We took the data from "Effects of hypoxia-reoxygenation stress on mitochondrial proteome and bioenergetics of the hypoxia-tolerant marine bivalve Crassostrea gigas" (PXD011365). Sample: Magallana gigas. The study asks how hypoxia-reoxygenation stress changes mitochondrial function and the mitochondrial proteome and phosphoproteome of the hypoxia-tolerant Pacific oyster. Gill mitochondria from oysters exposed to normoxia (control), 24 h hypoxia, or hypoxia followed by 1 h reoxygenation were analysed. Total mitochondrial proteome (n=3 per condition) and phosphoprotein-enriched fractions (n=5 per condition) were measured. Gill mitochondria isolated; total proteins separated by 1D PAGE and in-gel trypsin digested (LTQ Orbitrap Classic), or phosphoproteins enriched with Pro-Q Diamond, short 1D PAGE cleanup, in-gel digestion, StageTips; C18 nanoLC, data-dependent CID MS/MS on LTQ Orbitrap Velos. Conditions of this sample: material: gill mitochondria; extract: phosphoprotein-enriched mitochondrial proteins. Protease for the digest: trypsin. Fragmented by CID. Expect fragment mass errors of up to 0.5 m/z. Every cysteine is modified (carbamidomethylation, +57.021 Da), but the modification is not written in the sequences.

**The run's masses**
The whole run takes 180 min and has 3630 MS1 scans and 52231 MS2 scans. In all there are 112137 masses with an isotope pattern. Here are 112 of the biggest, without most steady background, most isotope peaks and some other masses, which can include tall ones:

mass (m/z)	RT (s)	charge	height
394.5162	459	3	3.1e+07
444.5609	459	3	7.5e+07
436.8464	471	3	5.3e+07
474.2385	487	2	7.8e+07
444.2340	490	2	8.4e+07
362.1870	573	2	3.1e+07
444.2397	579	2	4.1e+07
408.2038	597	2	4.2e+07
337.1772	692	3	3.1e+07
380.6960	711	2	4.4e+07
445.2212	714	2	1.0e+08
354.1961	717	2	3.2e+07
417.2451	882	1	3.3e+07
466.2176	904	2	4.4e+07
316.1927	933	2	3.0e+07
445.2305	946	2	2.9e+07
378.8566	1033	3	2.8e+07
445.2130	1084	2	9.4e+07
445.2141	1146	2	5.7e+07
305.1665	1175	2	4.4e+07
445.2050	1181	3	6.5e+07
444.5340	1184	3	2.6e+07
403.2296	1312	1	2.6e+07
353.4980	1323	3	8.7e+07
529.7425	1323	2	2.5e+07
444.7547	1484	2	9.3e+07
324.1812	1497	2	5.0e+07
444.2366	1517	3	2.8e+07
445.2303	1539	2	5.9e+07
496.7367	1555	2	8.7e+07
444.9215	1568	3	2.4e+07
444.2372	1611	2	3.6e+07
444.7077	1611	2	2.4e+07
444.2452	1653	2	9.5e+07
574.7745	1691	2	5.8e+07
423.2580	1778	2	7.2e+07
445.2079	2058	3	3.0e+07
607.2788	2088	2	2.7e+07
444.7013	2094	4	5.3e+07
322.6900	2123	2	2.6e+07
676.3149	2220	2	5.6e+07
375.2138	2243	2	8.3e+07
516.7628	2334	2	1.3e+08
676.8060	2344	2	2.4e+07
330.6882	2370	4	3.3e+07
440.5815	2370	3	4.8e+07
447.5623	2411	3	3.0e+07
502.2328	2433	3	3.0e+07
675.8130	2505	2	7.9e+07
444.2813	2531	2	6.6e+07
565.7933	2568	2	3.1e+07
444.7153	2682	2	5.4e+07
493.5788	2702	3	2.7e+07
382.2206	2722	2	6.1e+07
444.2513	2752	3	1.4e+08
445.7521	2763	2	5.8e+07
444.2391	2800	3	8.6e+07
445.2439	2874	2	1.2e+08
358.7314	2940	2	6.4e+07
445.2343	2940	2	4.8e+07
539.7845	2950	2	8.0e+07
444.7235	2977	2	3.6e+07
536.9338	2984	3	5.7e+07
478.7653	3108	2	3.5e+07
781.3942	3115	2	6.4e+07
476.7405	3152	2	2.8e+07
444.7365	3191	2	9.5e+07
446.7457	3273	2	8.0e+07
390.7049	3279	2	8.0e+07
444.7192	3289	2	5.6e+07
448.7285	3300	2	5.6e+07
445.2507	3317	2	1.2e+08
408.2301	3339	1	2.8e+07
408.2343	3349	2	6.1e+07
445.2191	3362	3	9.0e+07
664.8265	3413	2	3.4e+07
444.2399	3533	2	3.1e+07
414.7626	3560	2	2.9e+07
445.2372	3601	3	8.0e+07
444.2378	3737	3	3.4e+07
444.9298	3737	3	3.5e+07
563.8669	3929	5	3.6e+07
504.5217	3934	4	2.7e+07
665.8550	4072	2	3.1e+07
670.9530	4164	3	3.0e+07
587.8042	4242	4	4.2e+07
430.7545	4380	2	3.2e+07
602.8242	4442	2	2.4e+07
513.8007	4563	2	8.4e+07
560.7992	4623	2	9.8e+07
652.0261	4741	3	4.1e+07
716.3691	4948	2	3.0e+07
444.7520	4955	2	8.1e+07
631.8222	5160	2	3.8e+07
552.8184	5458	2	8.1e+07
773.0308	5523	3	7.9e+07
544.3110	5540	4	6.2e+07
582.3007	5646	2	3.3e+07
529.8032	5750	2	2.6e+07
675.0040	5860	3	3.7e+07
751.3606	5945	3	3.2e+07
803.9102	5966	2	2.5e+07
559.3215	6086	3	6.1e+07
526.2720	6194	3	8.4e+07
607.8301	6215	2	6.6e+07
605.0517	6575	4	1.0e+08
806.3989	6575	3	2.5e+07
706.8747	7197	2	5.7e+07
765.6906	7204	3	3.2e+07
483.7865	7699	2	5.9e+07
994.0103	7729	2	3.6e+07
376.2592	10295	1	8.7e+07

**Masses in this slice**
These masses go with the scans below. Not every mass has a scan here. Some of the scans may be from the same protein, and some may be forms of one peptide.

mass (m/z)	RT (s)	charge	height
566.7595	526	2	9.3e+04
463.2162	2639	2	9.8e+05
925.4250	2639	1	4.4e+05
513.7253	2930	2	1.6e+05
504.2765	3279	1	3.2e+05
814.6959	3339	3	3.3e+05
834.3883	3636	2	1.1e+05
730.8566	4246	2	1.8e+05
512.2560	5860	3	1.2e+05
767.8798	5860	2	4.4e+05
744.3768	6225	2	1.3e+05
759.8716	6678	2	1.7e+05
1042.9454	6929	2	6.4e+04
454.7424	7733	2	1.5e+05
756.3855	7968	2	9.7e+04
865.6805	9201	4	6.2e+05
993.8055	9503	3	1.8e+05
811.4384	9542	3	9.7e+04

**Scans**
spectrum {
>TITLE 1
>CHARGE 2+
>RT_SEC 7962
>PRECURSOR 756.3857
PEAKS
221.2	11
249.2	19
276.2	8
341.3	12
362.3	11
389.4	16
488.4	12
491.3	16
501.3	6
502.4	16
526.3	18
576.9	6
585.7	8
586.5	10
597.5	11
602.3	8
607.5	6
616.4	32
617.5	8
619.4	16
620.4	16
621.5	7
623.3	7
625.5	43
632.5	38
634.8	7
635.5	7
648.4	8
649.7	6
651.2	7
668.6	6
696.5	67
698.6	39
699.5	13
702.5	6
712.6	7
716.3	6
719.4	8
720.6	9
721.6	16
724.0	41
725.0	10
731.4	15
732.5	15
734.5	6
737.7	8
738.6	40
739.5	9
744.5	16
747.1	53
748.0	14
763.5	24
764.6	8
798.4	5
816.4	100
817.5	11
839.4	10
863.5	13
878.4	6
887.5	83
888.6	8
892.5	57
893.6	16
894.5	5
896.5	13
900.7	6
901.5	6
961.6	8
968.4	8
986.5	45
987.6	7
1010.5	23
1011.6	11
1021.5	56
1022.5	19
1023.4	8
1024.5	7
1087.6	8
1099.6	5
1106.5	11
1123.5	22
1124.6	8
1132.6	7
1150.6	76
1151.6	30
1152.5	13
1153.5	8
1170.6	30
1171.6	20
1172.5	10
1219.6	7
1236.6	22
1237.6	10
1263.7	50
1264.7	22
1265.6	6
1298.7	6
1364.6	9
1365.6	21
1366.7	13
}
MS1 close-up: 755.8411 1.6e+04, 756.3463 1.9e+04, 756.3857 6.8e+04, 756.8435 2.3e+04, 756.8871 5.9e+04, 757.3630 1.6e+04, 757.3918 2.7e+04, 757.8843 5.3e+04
Peptide matches:
#1 TFIEEEFNLIEK, probability 0.99
Marked peaks: [(221.2, "a2"), (249.2, "b2"), (276.2, "y2"), (362.3, "b3"), (389.4, "y3"), (491.3, "b4"), (502.4, "y4"), (602.3, "b5-H2O"), (616.4, "y5"), (617.5, "y5 isotope"), (623.3, "y10-H2O^2+"), (632.5, "y10^2+"), (731.4, "b6-H2O"), (747.1, "p-H2O^2+"), (763.5, "y6"), (764.6, "y6 isotope"), (878.4, "b7-H2O"), (892.5, "y7"), (893.6, "y7 isotope"), (896.5, "b7"), (1010.5, "b8"), (1011.6, "b8 isotope"), (1021.5, "y8"), (1022.5, "y8 isotope"), (1106.5, "b9-NH3"), (1123.5, "b9"), (1124.6, "b9 isotope"), (1132.6, "y9-H2O"), (1150.6, "y9"), (1151.6, "y9 isotope"), (1219.6, "b10-NH3"), (1236.6, "b10"), (1237.6, "b10 isotope"), (1263.7, "y10"), (1264.7, "y10 isotope"), (1365.6, "b11"), (1366.7, "b11 isotope")]

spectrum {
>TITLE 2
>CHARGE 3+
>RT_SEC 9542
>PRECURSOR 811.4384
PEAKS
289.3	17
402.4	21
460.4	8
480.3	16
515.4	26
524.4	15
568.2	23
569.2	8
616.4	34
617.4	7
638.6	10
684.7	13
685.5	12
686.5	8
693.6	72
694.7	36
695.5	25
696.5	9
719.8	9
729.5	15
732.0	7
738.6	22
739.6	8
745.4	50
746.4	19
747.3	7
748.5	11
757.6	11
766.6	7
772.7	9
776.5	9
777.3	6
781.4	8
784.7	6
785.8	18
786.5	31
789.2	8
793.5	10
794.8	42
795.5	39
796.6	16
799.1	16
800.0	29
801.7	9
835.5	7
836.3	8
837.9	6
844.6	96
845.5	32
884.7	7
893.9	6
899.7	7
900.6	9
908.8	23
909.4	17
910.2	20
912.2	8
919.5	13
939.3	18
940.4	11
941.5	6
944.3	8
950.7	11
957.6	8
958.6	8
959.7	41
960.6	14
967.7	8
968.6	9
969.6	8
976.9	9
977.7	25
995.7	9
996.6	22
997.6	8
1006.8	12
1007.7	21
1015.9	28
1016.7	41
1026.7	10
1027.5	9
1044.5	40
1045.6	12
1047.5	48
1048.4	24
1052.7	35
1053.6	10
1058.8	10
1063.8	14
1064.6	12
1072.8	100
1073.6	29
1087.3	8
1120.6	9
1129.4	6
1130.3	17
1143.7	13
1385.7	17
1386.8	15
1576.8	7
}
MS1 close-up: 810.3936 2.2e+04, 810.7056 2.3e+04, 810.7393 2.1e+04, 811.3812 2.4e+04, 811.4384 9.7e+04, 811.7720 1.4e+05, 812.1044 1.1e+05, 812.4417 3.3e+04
Peptide matches:
#1 GSHVVPNDLQPMISLVETILNR, probability 0.99
Marked peaks: [(289.3, "b6^2+ or y2"), (402.4, "y3"), (460.4, "b9^2+"), (480.3, "b5"), (515.4, "y4"), (524.4, "b10^2+"), (616.4, "y5"), (617.4, "y5 isotope"), (638.6, "b12^2+"), (693.6, "y12^2+"), (729.5, "b14-H2O^2+"), (738.6, "b14^2+"), (745.4, "y6"), (746.4, "y6 isotope"), (748.5, "y13-H2O^2+"), (757.6, "y13^2+"), (794.8, "b15^2+"), (835.5, "b16-H2O^2+"), (844.6, "y7 or b16^2+"), (908.8, "b17^2+"), (919.5, "b9"), (950.7, "b18-H2O^2+"), (957.6, "y8"), (959.7, "b18^2+"), (1026.7, "y18^2+"), (1044.5, "y9"), (1045.6, "y9 isotope"), (1047.5, "b10"), (1048.4, "b10 isotope"), (1063.8, "b20-H2O^2+"), (1072.8, "b20^2+"), (1120.6, "b21-H2O^2+"), (1385.7, "y12"), (1386.8, "y12 isotope")]

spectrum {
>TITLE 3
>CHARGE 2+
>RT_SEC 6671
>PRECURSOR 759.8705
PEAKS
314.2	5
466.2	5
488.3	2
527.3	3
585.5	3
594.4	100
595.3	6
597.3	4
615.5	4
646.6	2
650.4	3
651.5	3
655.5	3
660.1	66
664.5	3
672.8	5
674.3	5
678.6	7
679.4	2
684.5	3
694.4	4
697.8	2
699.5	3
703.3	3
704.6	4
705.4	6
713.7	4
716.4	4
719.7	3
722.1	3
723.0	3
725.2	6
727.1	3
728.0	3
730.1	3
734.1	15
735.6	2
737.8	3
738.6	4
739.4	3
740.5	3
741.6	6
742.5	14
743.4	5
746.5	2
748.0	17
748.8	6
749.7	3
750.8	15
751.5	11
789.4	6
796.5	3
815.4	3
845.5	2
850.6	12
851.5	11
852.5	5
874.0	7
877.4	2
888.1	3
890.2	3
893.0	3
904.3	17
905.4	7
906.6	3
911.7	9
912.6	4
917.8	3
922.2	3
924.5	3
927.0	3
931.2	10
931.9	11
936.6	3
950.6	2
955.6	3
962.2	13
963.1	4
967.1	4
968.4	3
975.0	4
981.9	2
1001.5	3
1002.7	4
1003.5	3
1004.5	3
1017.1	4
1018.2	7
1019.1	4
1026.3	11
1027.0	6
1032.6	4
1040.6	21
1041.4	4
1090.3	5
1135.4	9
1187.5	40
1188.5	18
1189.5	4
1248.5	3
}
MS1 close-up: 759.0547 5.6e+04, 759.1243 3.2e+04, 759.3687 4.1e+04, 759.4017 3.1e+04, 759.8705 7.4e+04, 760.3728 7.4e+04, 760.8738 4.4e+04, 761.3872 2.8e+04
Peptide matches:
#1 LSMPSVDDGEDLLK, probability 0.99
Marked peaks: [(314.2, "b3-H2O"), (594.4, "y11^2+"), (597.3, "b6-H2O"), (615.5, "b6"), (660.1, "y12^2+"), (674.3, "y6"), (750.8, "p-H2O^2+"), (789.4, "y7"), (845.5, "b8"), (904.3, "y8"), (905.4, "y8 isotope"), (1187.5, "y11"), (1188.5, "y11 isotope")]

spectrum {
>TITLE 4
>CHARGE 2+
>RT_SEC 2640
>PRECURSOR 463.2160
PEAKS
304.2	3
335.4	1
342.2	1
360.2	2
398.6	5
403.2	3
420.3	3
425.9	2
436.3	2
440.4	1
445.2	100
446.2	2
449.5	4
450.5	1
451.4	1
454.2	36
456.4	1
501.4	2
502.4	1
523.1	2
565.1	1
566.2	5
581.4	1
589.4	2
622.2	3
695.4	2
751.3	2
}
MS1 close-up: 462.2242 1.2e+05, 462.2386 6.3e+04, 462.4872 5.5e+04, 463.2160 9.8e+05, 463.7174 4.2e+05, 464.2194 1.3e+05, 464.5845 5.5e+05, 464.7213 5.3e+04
Peptide matches:
#1 (ac)-STEYVER, probability 0.99
Marked peaks: [(304.2, "y2"), (360.2, "b3"), (398.6, "y6^2+"), (403.2, "y3"), (454.2, "p-H2O^2+"), (523.1, "b4"), (566.2, "y4"), (622.2, "b5")]

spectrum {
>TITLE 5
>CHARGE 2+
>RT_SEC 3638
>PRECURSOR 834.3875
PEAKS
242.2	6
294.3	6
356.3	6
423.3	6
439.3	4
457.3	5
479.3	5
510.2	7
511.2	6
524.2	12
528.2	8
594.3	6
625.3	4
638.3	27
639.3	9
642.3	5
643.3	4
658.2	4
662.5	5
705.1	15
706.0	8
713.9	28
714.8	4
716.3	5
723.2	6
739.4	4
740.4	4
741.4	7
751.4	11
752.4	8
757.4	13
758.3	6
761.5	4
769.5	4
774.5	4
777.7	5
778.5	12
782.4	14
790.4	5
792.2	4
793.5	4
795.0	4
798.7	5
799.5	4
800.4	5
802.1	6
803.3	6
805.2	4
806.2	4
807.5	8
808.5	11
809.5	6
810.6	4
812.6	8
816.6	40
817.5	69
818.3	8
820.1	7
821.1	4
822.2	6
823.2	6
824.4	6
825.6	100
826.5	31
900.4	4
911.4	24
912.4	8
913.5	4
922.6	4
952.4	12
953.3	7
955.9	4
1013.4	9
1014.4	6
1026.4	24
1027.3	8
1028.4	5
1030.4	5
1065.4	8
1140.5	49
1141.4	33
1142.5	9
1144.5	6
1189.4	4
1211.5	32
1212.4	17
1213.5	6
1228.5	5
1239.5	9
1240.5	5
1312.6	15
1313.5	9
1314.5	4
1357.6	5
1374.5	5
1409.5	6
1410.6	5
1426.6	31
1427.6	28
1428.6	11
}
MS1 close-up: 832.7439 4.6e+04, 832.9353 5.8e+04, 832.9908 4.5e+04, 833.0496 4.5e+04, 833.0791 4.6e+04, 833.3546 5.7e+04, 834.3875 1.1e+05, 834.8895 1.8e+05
Peptide matches:
#1 LQNTANDCINTEFK, probability 0.99
Marked peaks: [(242.2, "b2"), (294.3, "y2"), (356.3, "b3"), (423.3, "y3"), (439.3, "b4-H2O"), (457.3, "b4"), (510.2, "b5-H2O"), (524.2, "y4"), (528.2, "b5"), (625.3, "b6-NH3"), (638.3, "y5"), (639.3, "y5 isotope"), (642.3, "b6"), (713.9, "y12^2+"), (751.4, "y6"), (757.4, "b7"), (758.3, "b7 isotope"), (825.6, "p-H2O^2+"), (900.4, "b8-NH3"), (911.4, "y7"), (912.4, "y7 isotope"), (1013.4, "b9-NH3"), (1014.4, "b9-NH3 isotope"), (1026.4, "y8"), (1027.3, "y8 isotope"), (1030.4, "b9"), (1140.5, "y9"), (1141.4, "y9 isotope"), (1144.5, "b10"), (1211.5, "y10"), (1212.4, "y10 isotope"), (1228.5, "b11-NH3"), (1312.6, "y11"), (1313.5, "y11 isotope"), (1357.6, "b12-NH3"), (1374.5, "b12"), (1409.5, "y12-NH3"), (1410.6, "y12-NH3 isotope"), (1426.6, "y12"), (1427.6, "y12 isotope")]

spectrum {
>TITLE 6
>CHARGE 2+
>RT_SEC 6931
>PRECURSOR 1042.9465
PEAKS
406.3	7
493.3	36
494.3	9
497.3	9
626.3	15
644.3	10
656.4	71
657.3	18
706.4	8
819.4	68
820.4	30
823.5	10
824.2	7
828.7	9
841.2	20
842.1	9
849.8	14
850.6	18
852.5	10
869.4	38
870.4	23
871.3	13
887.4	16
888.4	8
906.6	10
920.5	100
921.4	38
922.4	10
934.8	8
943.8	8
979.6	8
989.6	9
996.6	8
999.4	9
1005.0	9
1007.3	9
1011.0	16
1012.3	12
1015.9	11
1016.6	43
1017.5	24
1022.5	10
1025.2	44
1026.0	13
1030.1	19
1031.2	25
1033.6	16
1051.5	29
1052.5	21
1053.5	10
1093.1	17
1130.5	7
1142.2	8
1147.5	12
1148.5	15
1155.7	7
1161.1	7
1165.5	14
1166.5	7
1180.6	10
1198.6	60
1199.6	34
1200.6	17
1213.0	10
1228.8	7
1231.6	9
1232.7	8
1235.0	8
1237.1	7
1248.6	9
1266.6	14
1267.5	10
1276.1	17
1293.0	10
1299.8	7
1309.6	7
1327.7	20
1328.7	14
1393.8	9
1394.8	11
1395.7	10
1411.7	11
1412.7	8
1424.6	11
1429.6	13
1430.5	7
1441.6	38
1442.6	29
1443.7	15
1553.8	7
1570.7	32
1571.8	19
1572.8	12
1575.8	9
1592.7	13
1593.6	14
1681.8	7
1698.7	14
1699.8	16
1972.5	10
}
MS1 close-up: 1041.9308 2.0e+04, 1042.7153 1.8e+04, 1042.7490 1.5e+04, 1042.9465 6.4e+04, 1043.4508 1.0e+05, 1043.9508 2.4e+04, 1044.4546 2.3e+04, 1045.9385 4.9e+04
Peptide matches:
#1 ESGIQENEFMTYYSQMK, probability 0.99
Marked peaks: [(406.3, "y3"), (493.3, "y4"), (494.3, "y4 isotope"), (497.3, "b5-H2O"), (626.3, "b6-H2O"), (644.3, "b6"), (656.4, "y5"), (657.3, "y5 isotope"), (819.4, "y6"), (820.4, "y6 isotope"), (849.8, "y13^2+"), (869.4, "b8-H2O"), (887.4, "b8"), (888.4, "b8 isotope"), (906.6, "y14^2+"), (920.5, "y7"), (921.4, "y7 isotope"), (1051.5, "y8"), (1052.5, "y8 isotope"), (1147.5, "b10-H2O"), (1148.5, "b10-NH3"), (1165.5, "b10"), (1166.5, "b10 isotope"), (1198.6, "y9"), (1199.6, "y9 isotope"), (1248.6, "b11-H2O"), (1266.6, "b11"), (1267.5, "b11 isotope"), (1309.6, "y10-H2O"), (1327.7, "y10"), (1328.7, "y10 isotope"), (1411.7, "b12-H2O"), (1424.6, "y11-NH3"), (1429.6, "b12"), (1430.5, "b12 isotope"), (1441.6, "y11"), (1442.6, "y11 isotope"), (1553.8, "y12-NH3"), (1570.7, "y12"), (1571.8, "y12 isotope"), (1592.7, "b13"), (1593.6, "b13 isotope"), (1681.8, "y13-NH3"), (1698.7, "y13"), (1699.8, "y13 isotope")]

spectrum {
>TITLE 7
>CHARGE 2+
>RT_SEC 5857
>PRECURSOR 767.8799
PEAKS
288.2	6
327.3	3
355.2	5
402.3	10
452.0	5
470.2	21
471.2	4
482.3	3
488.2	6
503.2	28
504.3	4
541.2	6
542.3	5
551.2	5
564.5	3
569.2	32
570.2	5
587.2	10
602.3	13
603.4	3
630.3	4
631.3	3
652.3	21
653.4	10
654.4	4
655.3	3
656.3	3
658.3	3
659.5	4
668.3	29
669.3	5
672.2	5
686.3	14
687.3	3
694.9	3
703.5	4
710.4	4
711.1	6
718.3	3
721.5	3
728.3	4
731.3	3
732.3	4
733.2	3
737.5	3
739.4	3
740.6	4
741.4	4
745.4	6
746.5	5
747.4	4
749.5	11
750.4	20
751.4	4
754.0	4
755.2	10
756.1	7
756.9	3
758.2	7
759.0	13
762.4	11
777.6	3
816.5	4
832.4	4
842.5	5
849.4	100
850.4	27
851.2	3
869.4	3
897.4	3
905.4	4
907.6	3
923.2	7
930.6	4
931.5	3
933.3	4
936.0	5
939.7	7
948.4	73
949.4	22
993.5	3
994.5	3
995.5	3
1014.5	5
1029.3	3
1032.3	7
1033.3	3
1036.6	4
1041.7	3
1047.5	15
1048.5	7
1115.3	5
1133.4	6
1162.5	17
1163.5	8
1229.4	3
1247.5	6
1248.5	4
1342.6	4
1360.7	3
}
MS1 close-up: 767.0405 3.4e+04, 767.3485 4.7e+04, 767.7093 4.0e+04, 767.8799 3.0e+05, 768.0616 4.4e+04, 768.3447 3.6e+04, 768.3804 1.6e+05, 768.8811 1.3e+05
Peptide matches:
#1 EGSVDVVSCVTNLR, probability 0.99
Marked peaks: [(288.2, "y2"), (355.2, "b4-H2O"), (402.3, "y3"), (470.2, "b5-H2O"), (471.2, "b5-H2O isotope"), (488.2, "b5"), (503.2, "y4"), (504.3, "y4 isotope"), (569.2, "b6-H2O"), (570.2, "b6-H2O isotope"), (587.2, "b6"), (602.3, "y5"), (603.4, "y5 isotope"), (658.3, "a7"), (668.3, "b7-H2O"), (669.3, "b7-H2O isotope"), (686.3, "b7"), (687.3, "b7 isotope"), (755.2, "b8-H2O"), (759.0, "p-H2O^2+"), (762.4, "y6"), (832.4, "y7-NH3"), (849.4, "y7"), (850.4, "y7 isotope"), (905.4, "a9"), (933.3, "b9"), (948.4, "y8"), (949.4, "y8 isotope"), (1014.5, "b10-H2O"), (1032.3, "b10"), (1033.3, "b10 isotope"), (1047.5, "y9"), (1048.5, "y9 isotope"), (1133.4, "b11"), (1162.5, "y10"), (1163.5, "y10 isotope"), (1247.5, "b12"), (1248.5, "b12 isotope"), (1342.6, "b13-H2O"), (1360.7, "b13")]

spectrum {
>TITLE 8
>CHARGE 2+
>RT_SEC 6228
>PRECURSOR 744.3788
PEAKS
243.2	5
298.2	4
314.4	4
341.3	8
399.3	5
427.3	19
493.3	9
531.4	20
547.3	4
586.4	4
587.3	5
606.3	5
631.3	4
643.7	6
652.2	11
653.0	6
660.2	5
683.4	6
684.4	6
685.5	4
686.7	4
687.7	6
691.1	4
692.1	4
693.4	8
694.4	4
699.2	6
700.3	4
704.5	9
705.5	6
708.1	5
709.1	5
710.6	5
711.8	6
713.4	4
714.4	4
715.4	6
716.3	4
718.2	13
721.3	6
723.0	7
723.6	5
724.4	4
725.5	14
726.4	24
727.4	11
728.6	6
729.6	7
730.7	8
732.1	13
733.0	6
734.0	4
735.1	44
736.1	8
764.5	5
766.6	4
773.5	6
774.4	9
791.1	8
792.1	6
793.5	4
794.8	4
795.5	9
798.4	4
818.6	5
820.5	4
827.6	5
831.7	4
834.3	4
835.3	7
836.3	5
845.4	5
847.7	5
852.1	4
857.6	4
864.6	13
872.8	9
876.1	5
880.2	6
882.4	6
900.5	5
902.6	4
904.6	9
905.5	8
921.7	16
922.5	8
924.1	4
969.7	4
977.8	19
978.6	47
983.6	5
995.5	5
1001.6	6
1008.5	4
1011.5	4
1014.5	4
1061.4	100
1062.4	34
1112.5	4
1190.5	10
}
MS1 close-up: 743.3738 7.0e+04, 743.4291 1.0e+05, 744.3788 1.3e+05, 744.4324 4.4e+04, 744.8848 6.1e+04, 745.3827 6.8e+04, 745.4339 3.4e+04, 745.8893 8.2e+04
Peptide matches:
#1 IALEPEAASIWCK, probability 0.99
Marked peaks: [(298.2, "b3"), (399.3, "a4"), (427.3, "b4"), (493.3, "y3"), (531.4, "y9^2+"), (606.3, "y4"), (652.2, "y11^2+"), (693.4, "y5"), (694.4, "y5 isotope"), (724.4, "b7"), (735.1, "p-H2O^2+"), (764.5, "y6"), (795.5, "b8"), (864.6, "b9-H2O"), (995.5, "b10"), (1061.4, "y9"), (1062.4, "y9 isotope"), (1190.5, "y10")]

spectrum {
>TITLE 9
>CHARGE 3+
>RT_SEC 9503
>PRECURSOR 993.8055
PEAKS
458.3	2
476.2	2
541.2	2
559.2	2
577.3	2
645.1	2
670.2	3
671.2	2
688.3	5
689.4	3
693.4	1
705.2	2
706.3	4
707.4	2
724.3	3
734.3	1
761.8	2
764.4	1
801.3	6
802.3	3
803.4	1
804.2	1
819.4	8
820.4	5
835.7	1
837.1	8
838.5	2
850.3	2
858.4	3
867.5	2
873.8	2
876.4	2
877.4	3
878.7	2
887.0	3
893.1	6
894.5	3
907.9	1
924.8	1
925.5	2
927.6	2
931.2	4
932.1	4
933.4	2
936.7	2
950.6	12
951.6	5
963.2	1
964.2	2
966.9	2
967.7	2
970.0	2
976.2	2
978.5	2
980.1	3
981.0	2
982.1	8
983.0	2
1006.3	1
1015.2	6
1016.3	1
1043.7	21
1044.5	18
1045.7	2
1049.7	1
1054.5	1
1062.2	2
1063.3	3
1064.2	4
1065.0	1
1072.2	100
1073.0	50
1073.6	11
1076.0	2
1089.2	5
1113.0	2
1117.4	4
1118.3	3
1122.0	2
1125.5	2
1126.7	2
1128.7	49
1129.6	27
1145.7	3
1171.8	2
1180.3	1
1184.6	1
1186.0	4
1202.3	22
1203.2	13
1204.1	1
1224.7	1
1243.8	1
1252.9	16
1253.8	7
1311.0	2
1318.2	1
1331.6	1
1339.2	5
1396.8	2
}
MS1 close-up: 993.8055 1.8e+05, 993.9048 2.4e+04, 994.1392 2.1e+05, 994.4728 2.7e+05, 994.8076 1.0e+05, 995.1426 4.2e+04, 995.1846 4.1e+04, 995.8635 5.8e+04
Peptide matches: not identified

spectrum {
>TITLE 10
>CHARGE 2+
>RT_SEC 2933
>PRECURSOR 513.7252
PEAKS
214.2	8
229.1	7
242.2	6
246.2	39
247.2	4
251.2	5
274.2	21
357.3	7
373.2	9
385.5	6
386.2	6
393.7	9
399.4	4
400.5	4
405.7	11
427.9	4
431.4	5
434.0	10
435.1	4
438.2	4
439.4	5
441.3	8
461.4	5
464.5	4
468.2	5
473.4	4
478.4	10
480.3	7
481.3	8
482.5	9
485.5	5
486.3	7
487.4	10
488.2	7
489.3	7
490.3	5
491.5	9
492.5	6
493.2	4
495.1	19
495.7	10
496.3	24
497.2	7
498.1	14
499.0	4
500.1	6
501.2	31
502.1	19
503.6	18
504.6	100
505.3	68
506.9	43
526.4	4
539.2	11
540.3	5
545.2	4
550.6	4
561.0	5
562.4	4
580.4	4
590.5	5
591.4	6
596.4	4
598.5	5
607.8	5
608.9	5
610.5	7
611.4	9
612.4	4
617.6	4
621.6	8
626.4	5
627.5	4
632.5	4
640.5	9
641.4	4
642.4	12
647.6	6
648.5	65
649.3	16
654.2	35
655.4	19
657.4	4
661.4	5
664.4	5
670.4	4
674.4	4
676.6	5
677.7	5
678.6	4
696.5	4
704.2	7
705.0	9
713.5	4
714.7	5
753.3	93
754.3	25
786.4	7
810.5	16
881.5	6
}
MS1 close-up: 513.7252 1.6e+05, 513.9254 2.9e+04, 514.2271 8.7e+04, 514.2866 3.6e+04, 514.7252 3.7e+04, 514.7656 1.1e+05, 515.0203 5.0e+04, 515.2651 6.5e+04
Peptide matches:
#1 CIVDTCMK, probability 0.40
Marked peaks: [(246.2, "a2"), (274.2, "b2"), (373.2, "b3"), (434.0, "y7^2+"), (438.2, "y3"), (504.6, "p-H2O^2+"), (539.2, "y4"), (540.3, "y4 isotope"), (654.2, "y5"), (655.4, "y5 isotope"), (753.3, "y6"), (754.3, "y6 isotope")]

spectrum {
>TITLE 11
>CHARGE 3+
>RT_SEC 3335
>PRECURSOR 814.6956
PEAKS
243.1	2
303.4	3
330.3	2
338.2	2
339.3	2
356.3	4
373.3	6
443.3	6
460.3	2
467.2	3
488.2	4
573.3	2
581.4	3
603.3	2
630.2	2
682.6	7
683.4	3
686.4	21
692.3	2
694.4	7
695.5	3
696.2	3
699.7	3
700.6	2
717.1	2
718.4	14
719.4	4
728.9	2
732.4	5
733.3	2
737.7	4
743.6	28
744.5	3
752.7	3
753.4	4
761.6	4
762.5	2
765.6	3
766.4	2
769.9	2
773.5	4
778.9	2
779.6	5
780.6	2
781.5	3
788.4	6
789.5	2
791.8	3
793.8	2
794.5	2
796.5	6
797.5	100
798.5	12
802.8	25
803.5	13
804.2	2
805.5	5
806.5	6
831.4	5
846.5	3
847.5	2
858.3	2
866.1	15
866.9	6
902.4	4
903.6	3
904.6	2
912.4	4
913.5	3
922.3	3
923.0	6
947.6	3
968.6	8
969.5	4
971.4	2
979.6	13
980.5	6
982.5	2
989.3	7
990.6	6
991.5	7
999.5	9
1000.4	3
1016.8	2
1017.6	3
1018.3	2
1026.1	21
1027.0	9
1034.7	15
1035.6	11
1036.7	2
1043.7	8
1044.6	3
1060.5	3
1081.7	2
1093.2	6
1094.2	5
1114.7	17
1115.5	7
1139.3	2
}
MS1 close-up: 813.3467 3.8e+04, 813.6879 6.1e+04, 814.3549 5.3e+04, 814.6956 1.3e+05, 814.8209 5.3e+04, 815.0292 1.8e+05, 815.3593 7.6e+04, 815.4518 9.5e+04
Peptide matches:
#1 QQVQNLSN(deam)MSHNASAVEDDPEK, probability 0.50
#2 QQVQN(deam)LSNMSHNASAVEDDPEK, probability 0.20
#3 QQVQ(deam)NLSNMSHNASAVEDDPEK, probability 0.10
#4 Q(deam)QVQNLSNMSHNASAVEDDPEK, probability 0.05
The doubt is over which residue is modified.
Marked peaks for the leading candidate: [(373.3, "y3"), (488.2, "y4"), (603.3, "y5"), (718.4, "b13-H2O^2+"), (732.4, "y6"), (733.3, "y6 isotope"), (797.5, "b15-H2O^2+"), (831.4, "y7"), (902.4, "y8"), (1060.5, "y10")]

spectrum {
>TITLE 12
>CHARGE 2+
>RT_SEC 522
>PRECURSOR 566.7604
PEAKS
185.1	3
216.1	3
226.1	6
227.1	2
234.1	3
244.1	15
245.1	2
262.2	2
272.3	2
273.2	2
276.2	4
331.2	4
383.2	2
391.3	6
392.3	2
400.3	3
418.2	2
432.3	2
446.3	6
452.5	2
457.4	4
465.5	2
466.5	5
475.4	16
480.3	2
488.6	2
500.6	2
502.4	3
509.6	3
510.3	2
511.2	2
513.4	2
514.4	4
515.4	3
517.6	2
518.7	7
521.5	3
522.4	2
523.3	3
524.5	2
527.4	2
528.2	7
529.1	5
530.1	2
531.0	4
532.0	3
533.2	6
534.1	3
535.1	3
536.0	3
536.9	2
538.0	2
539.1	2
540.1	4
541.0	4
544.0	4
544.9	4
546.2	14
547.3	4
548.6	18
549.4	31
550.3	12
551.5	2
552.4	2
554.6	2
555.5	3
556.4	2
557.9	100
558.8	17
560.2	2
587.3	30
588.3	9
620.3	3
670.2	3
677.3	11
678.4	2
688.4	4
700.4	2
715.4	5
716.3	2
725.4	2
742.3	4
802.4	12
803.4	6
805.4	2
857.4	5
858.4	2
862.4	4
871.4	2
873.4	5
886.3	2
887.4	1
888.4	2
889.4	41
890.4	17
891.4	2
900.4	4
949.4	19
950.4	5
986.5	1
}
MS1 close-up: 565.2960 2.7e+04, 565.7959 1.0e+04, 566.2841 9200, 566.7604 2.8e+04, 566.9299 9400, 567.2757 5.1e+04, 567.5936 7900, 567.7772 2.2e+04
Peptide matches:
#1 NESSQPVDEK, probability 0.99
Marked peaks: [(216.1, "a2"), (226.1, "b2-H2O"), (244.1, "b2"), (276.2, "y2"), (331.2, "b3"), (391.3, "y3"), (392.3, "y3 isotope"), (528.2, "b5-H2O"), (546.2, "b5"), (547.3, "b5 isotope"), (557.9, "p-H2O^2+"), (587.3, "y5"), (588.3, "y5 isotope"), (715.4, "y6"), (716.3, "y6 isotope"), (725.4, "b7-NH3"), (742.3, "b7"), (802.4, "y7"), (803.4, "y7 isotope"), (857.4, "b8"), (858.4, "b8 isotope"), (889.4, "y8"), (890.4, "y8 isotope")]

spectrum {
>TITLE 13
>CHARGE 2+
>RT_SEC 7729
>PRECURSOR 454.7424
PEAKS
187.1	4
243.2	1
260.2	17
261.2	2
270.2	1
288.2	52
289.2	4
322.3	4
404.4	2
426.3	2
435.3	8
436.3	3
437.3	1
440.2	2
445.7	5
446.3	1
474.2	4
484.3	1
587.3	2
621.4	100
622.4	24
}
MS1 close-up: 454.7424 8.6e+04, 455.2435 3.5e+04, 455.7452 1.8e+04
Peptide matches: none found

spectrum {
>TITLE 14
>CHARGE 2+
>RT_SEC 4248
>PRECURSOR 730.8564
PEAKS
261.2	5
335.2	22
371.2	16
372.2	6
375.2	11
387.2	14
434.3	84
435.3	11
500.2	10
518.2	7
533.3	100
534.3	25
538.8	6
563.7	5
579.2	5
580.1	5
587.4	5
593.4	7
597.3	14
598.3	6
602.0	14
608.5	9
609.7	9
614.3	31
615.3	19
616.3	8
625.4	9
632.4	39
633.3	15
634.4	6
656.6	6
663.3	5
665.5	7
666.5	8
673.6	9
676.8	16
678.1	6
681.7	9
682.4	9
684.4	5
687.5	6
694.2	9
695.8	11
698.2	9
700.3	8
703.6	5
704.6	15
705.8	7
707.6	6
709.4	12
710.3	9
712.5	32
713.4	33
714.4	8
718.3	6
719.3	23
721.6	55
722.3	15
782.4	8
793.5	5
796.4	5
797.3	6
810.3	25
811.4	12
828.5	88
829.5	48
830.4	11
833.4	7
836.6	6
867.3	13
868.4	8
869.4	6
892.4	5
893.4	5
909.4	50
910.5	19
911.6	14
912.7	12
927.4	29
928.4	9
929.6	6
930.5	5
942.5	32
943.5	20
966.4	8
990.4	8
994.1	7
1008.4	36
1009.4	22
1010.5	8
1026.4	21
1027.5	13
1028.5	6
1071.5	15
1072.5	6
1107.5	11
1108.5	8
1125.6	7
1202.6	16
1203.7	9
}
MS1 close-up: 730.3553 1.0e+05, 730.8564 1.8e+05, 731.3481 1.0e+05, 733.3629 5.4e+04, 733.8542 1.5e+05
Peptide matches:
#1 EQMENPVVVVCR as its M+1 isotope, probability 0.99
Marked peaks: [(335.2, "y2"), (371.2, "b3-H2O"), (434.3, "y3"), (435.3, "y3 isotope"), (500.2, "b4-H2O"), (518.2, "b4"), (533.3, "y4"), (534.3, "y4 isotope"), (602.0, "y10^2+"), (614.3, "b5-H2O or y5-H2O"), (632.4, "y5"), (633.3, "y5 isotope"), (721.6, "p-H2O^2+"), (810.3, "b7-H2O"), (828.5, "y7"), (829.5, "y7 isotope"), (909.4, "b8-H2O"), (910.5, "b8-H2O isotope"), (927.4, "b8"), (928.4, "b8 isotope"), (942.5, "y8"), (943.5, "y8 isotope"), (1008.4, "b9-H2O"), (1026.4, "b9"), (1027.5, "b9 isotope"), (1071.5, "y9"), (1072.5, "y9 isotope"), (1107.5, "b10-H2O"), (1125.6, "b10"), (1202.6, "y10"), (1203.7, "y10 isotope")]

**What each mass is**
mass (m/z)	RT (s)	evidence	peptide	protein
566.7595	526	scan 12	NESSQPVDEK	Armadillo repeat-containing domain-containing protein (A0A8W8LKC9)
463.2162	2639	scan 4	(ac)-STEYVER	MARVEL domain-containing protein (A0A8W8K661)
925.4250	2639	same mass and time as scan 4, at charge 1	(ac)-STEYVER	MARVEL domain-containing protein (A0A8W8K661)
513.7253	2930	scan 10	CIVDTCMK (only a guess)	Eukaryotic translation initiation factor 3 subunit D (K1RNZ6), if the peptide is right
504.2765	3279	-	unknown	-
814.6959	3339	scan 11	QQVQNLSN(deam)MSHNASAVEDDPEK (site uncertain)	Armadillo repeat-containing domain-containing protein (A0A8W8LKC9)
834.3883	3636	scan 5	LQNTANDCINTEFK	protein-tyrosine-phosphatase (A0A8W8MI26)
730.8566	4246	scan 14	EQMENPVVVVCR as its M+1 isotope	protein-tyrosine-phosphatase (A0A8W8MI26)
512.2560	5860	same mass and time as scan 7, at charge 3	EGSVDVVSCVTNLR	protein-tyrosine-phosphatase (A0A8W8MI26)
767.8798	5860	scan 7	EGSVDVVSCVTNLR	protein-tyrosine-phosphatase (A0A8W8MI26)
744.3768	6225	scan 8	IALEPEAASIWCK	Heat shock 70 kDa protein 12B (A0A8W8KNE7)
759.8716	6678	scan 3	LSMPSVDDGEDLLK	Eukaryotic translation initiation factor 3 subunit D (K1RNZ6)
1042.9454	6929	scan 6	ESGIQENEFMTYYSQMK	protein-tyrosine-phosphatase (A0A8W8MI26)
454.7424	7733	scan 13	unknown	-
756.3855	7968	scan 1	TFIEEEFNLIEK	protein-tyrosine-phosphatase (A0A8W8MI26)
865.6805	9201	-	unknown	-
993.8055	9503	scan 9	unknown	-
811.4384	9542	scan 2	GSHVVPNDLQPMISLVETILNR	protein-tyrosine-phosphatase (A0A8W8MI26)

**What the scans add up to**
- Scans 1, 2, 5, 6, 7 and 14: 6 peptides of protein-tyrosine-phosphatase (A0A8W8MI26, Magallana gigas). These scans cover residues 1396-1409, 1634-1647, 1675-1691, 1700-1711, 1864-1885 and 1888-1899 of its 1964 residues.
- Scans 11 and 12: 2 peptides of Armadillo repeat-containing domain-containing protein (A0A8W8LKC9, Magallana gigas). These scans cover residues 64-73 and 360-381 of its 589 residues.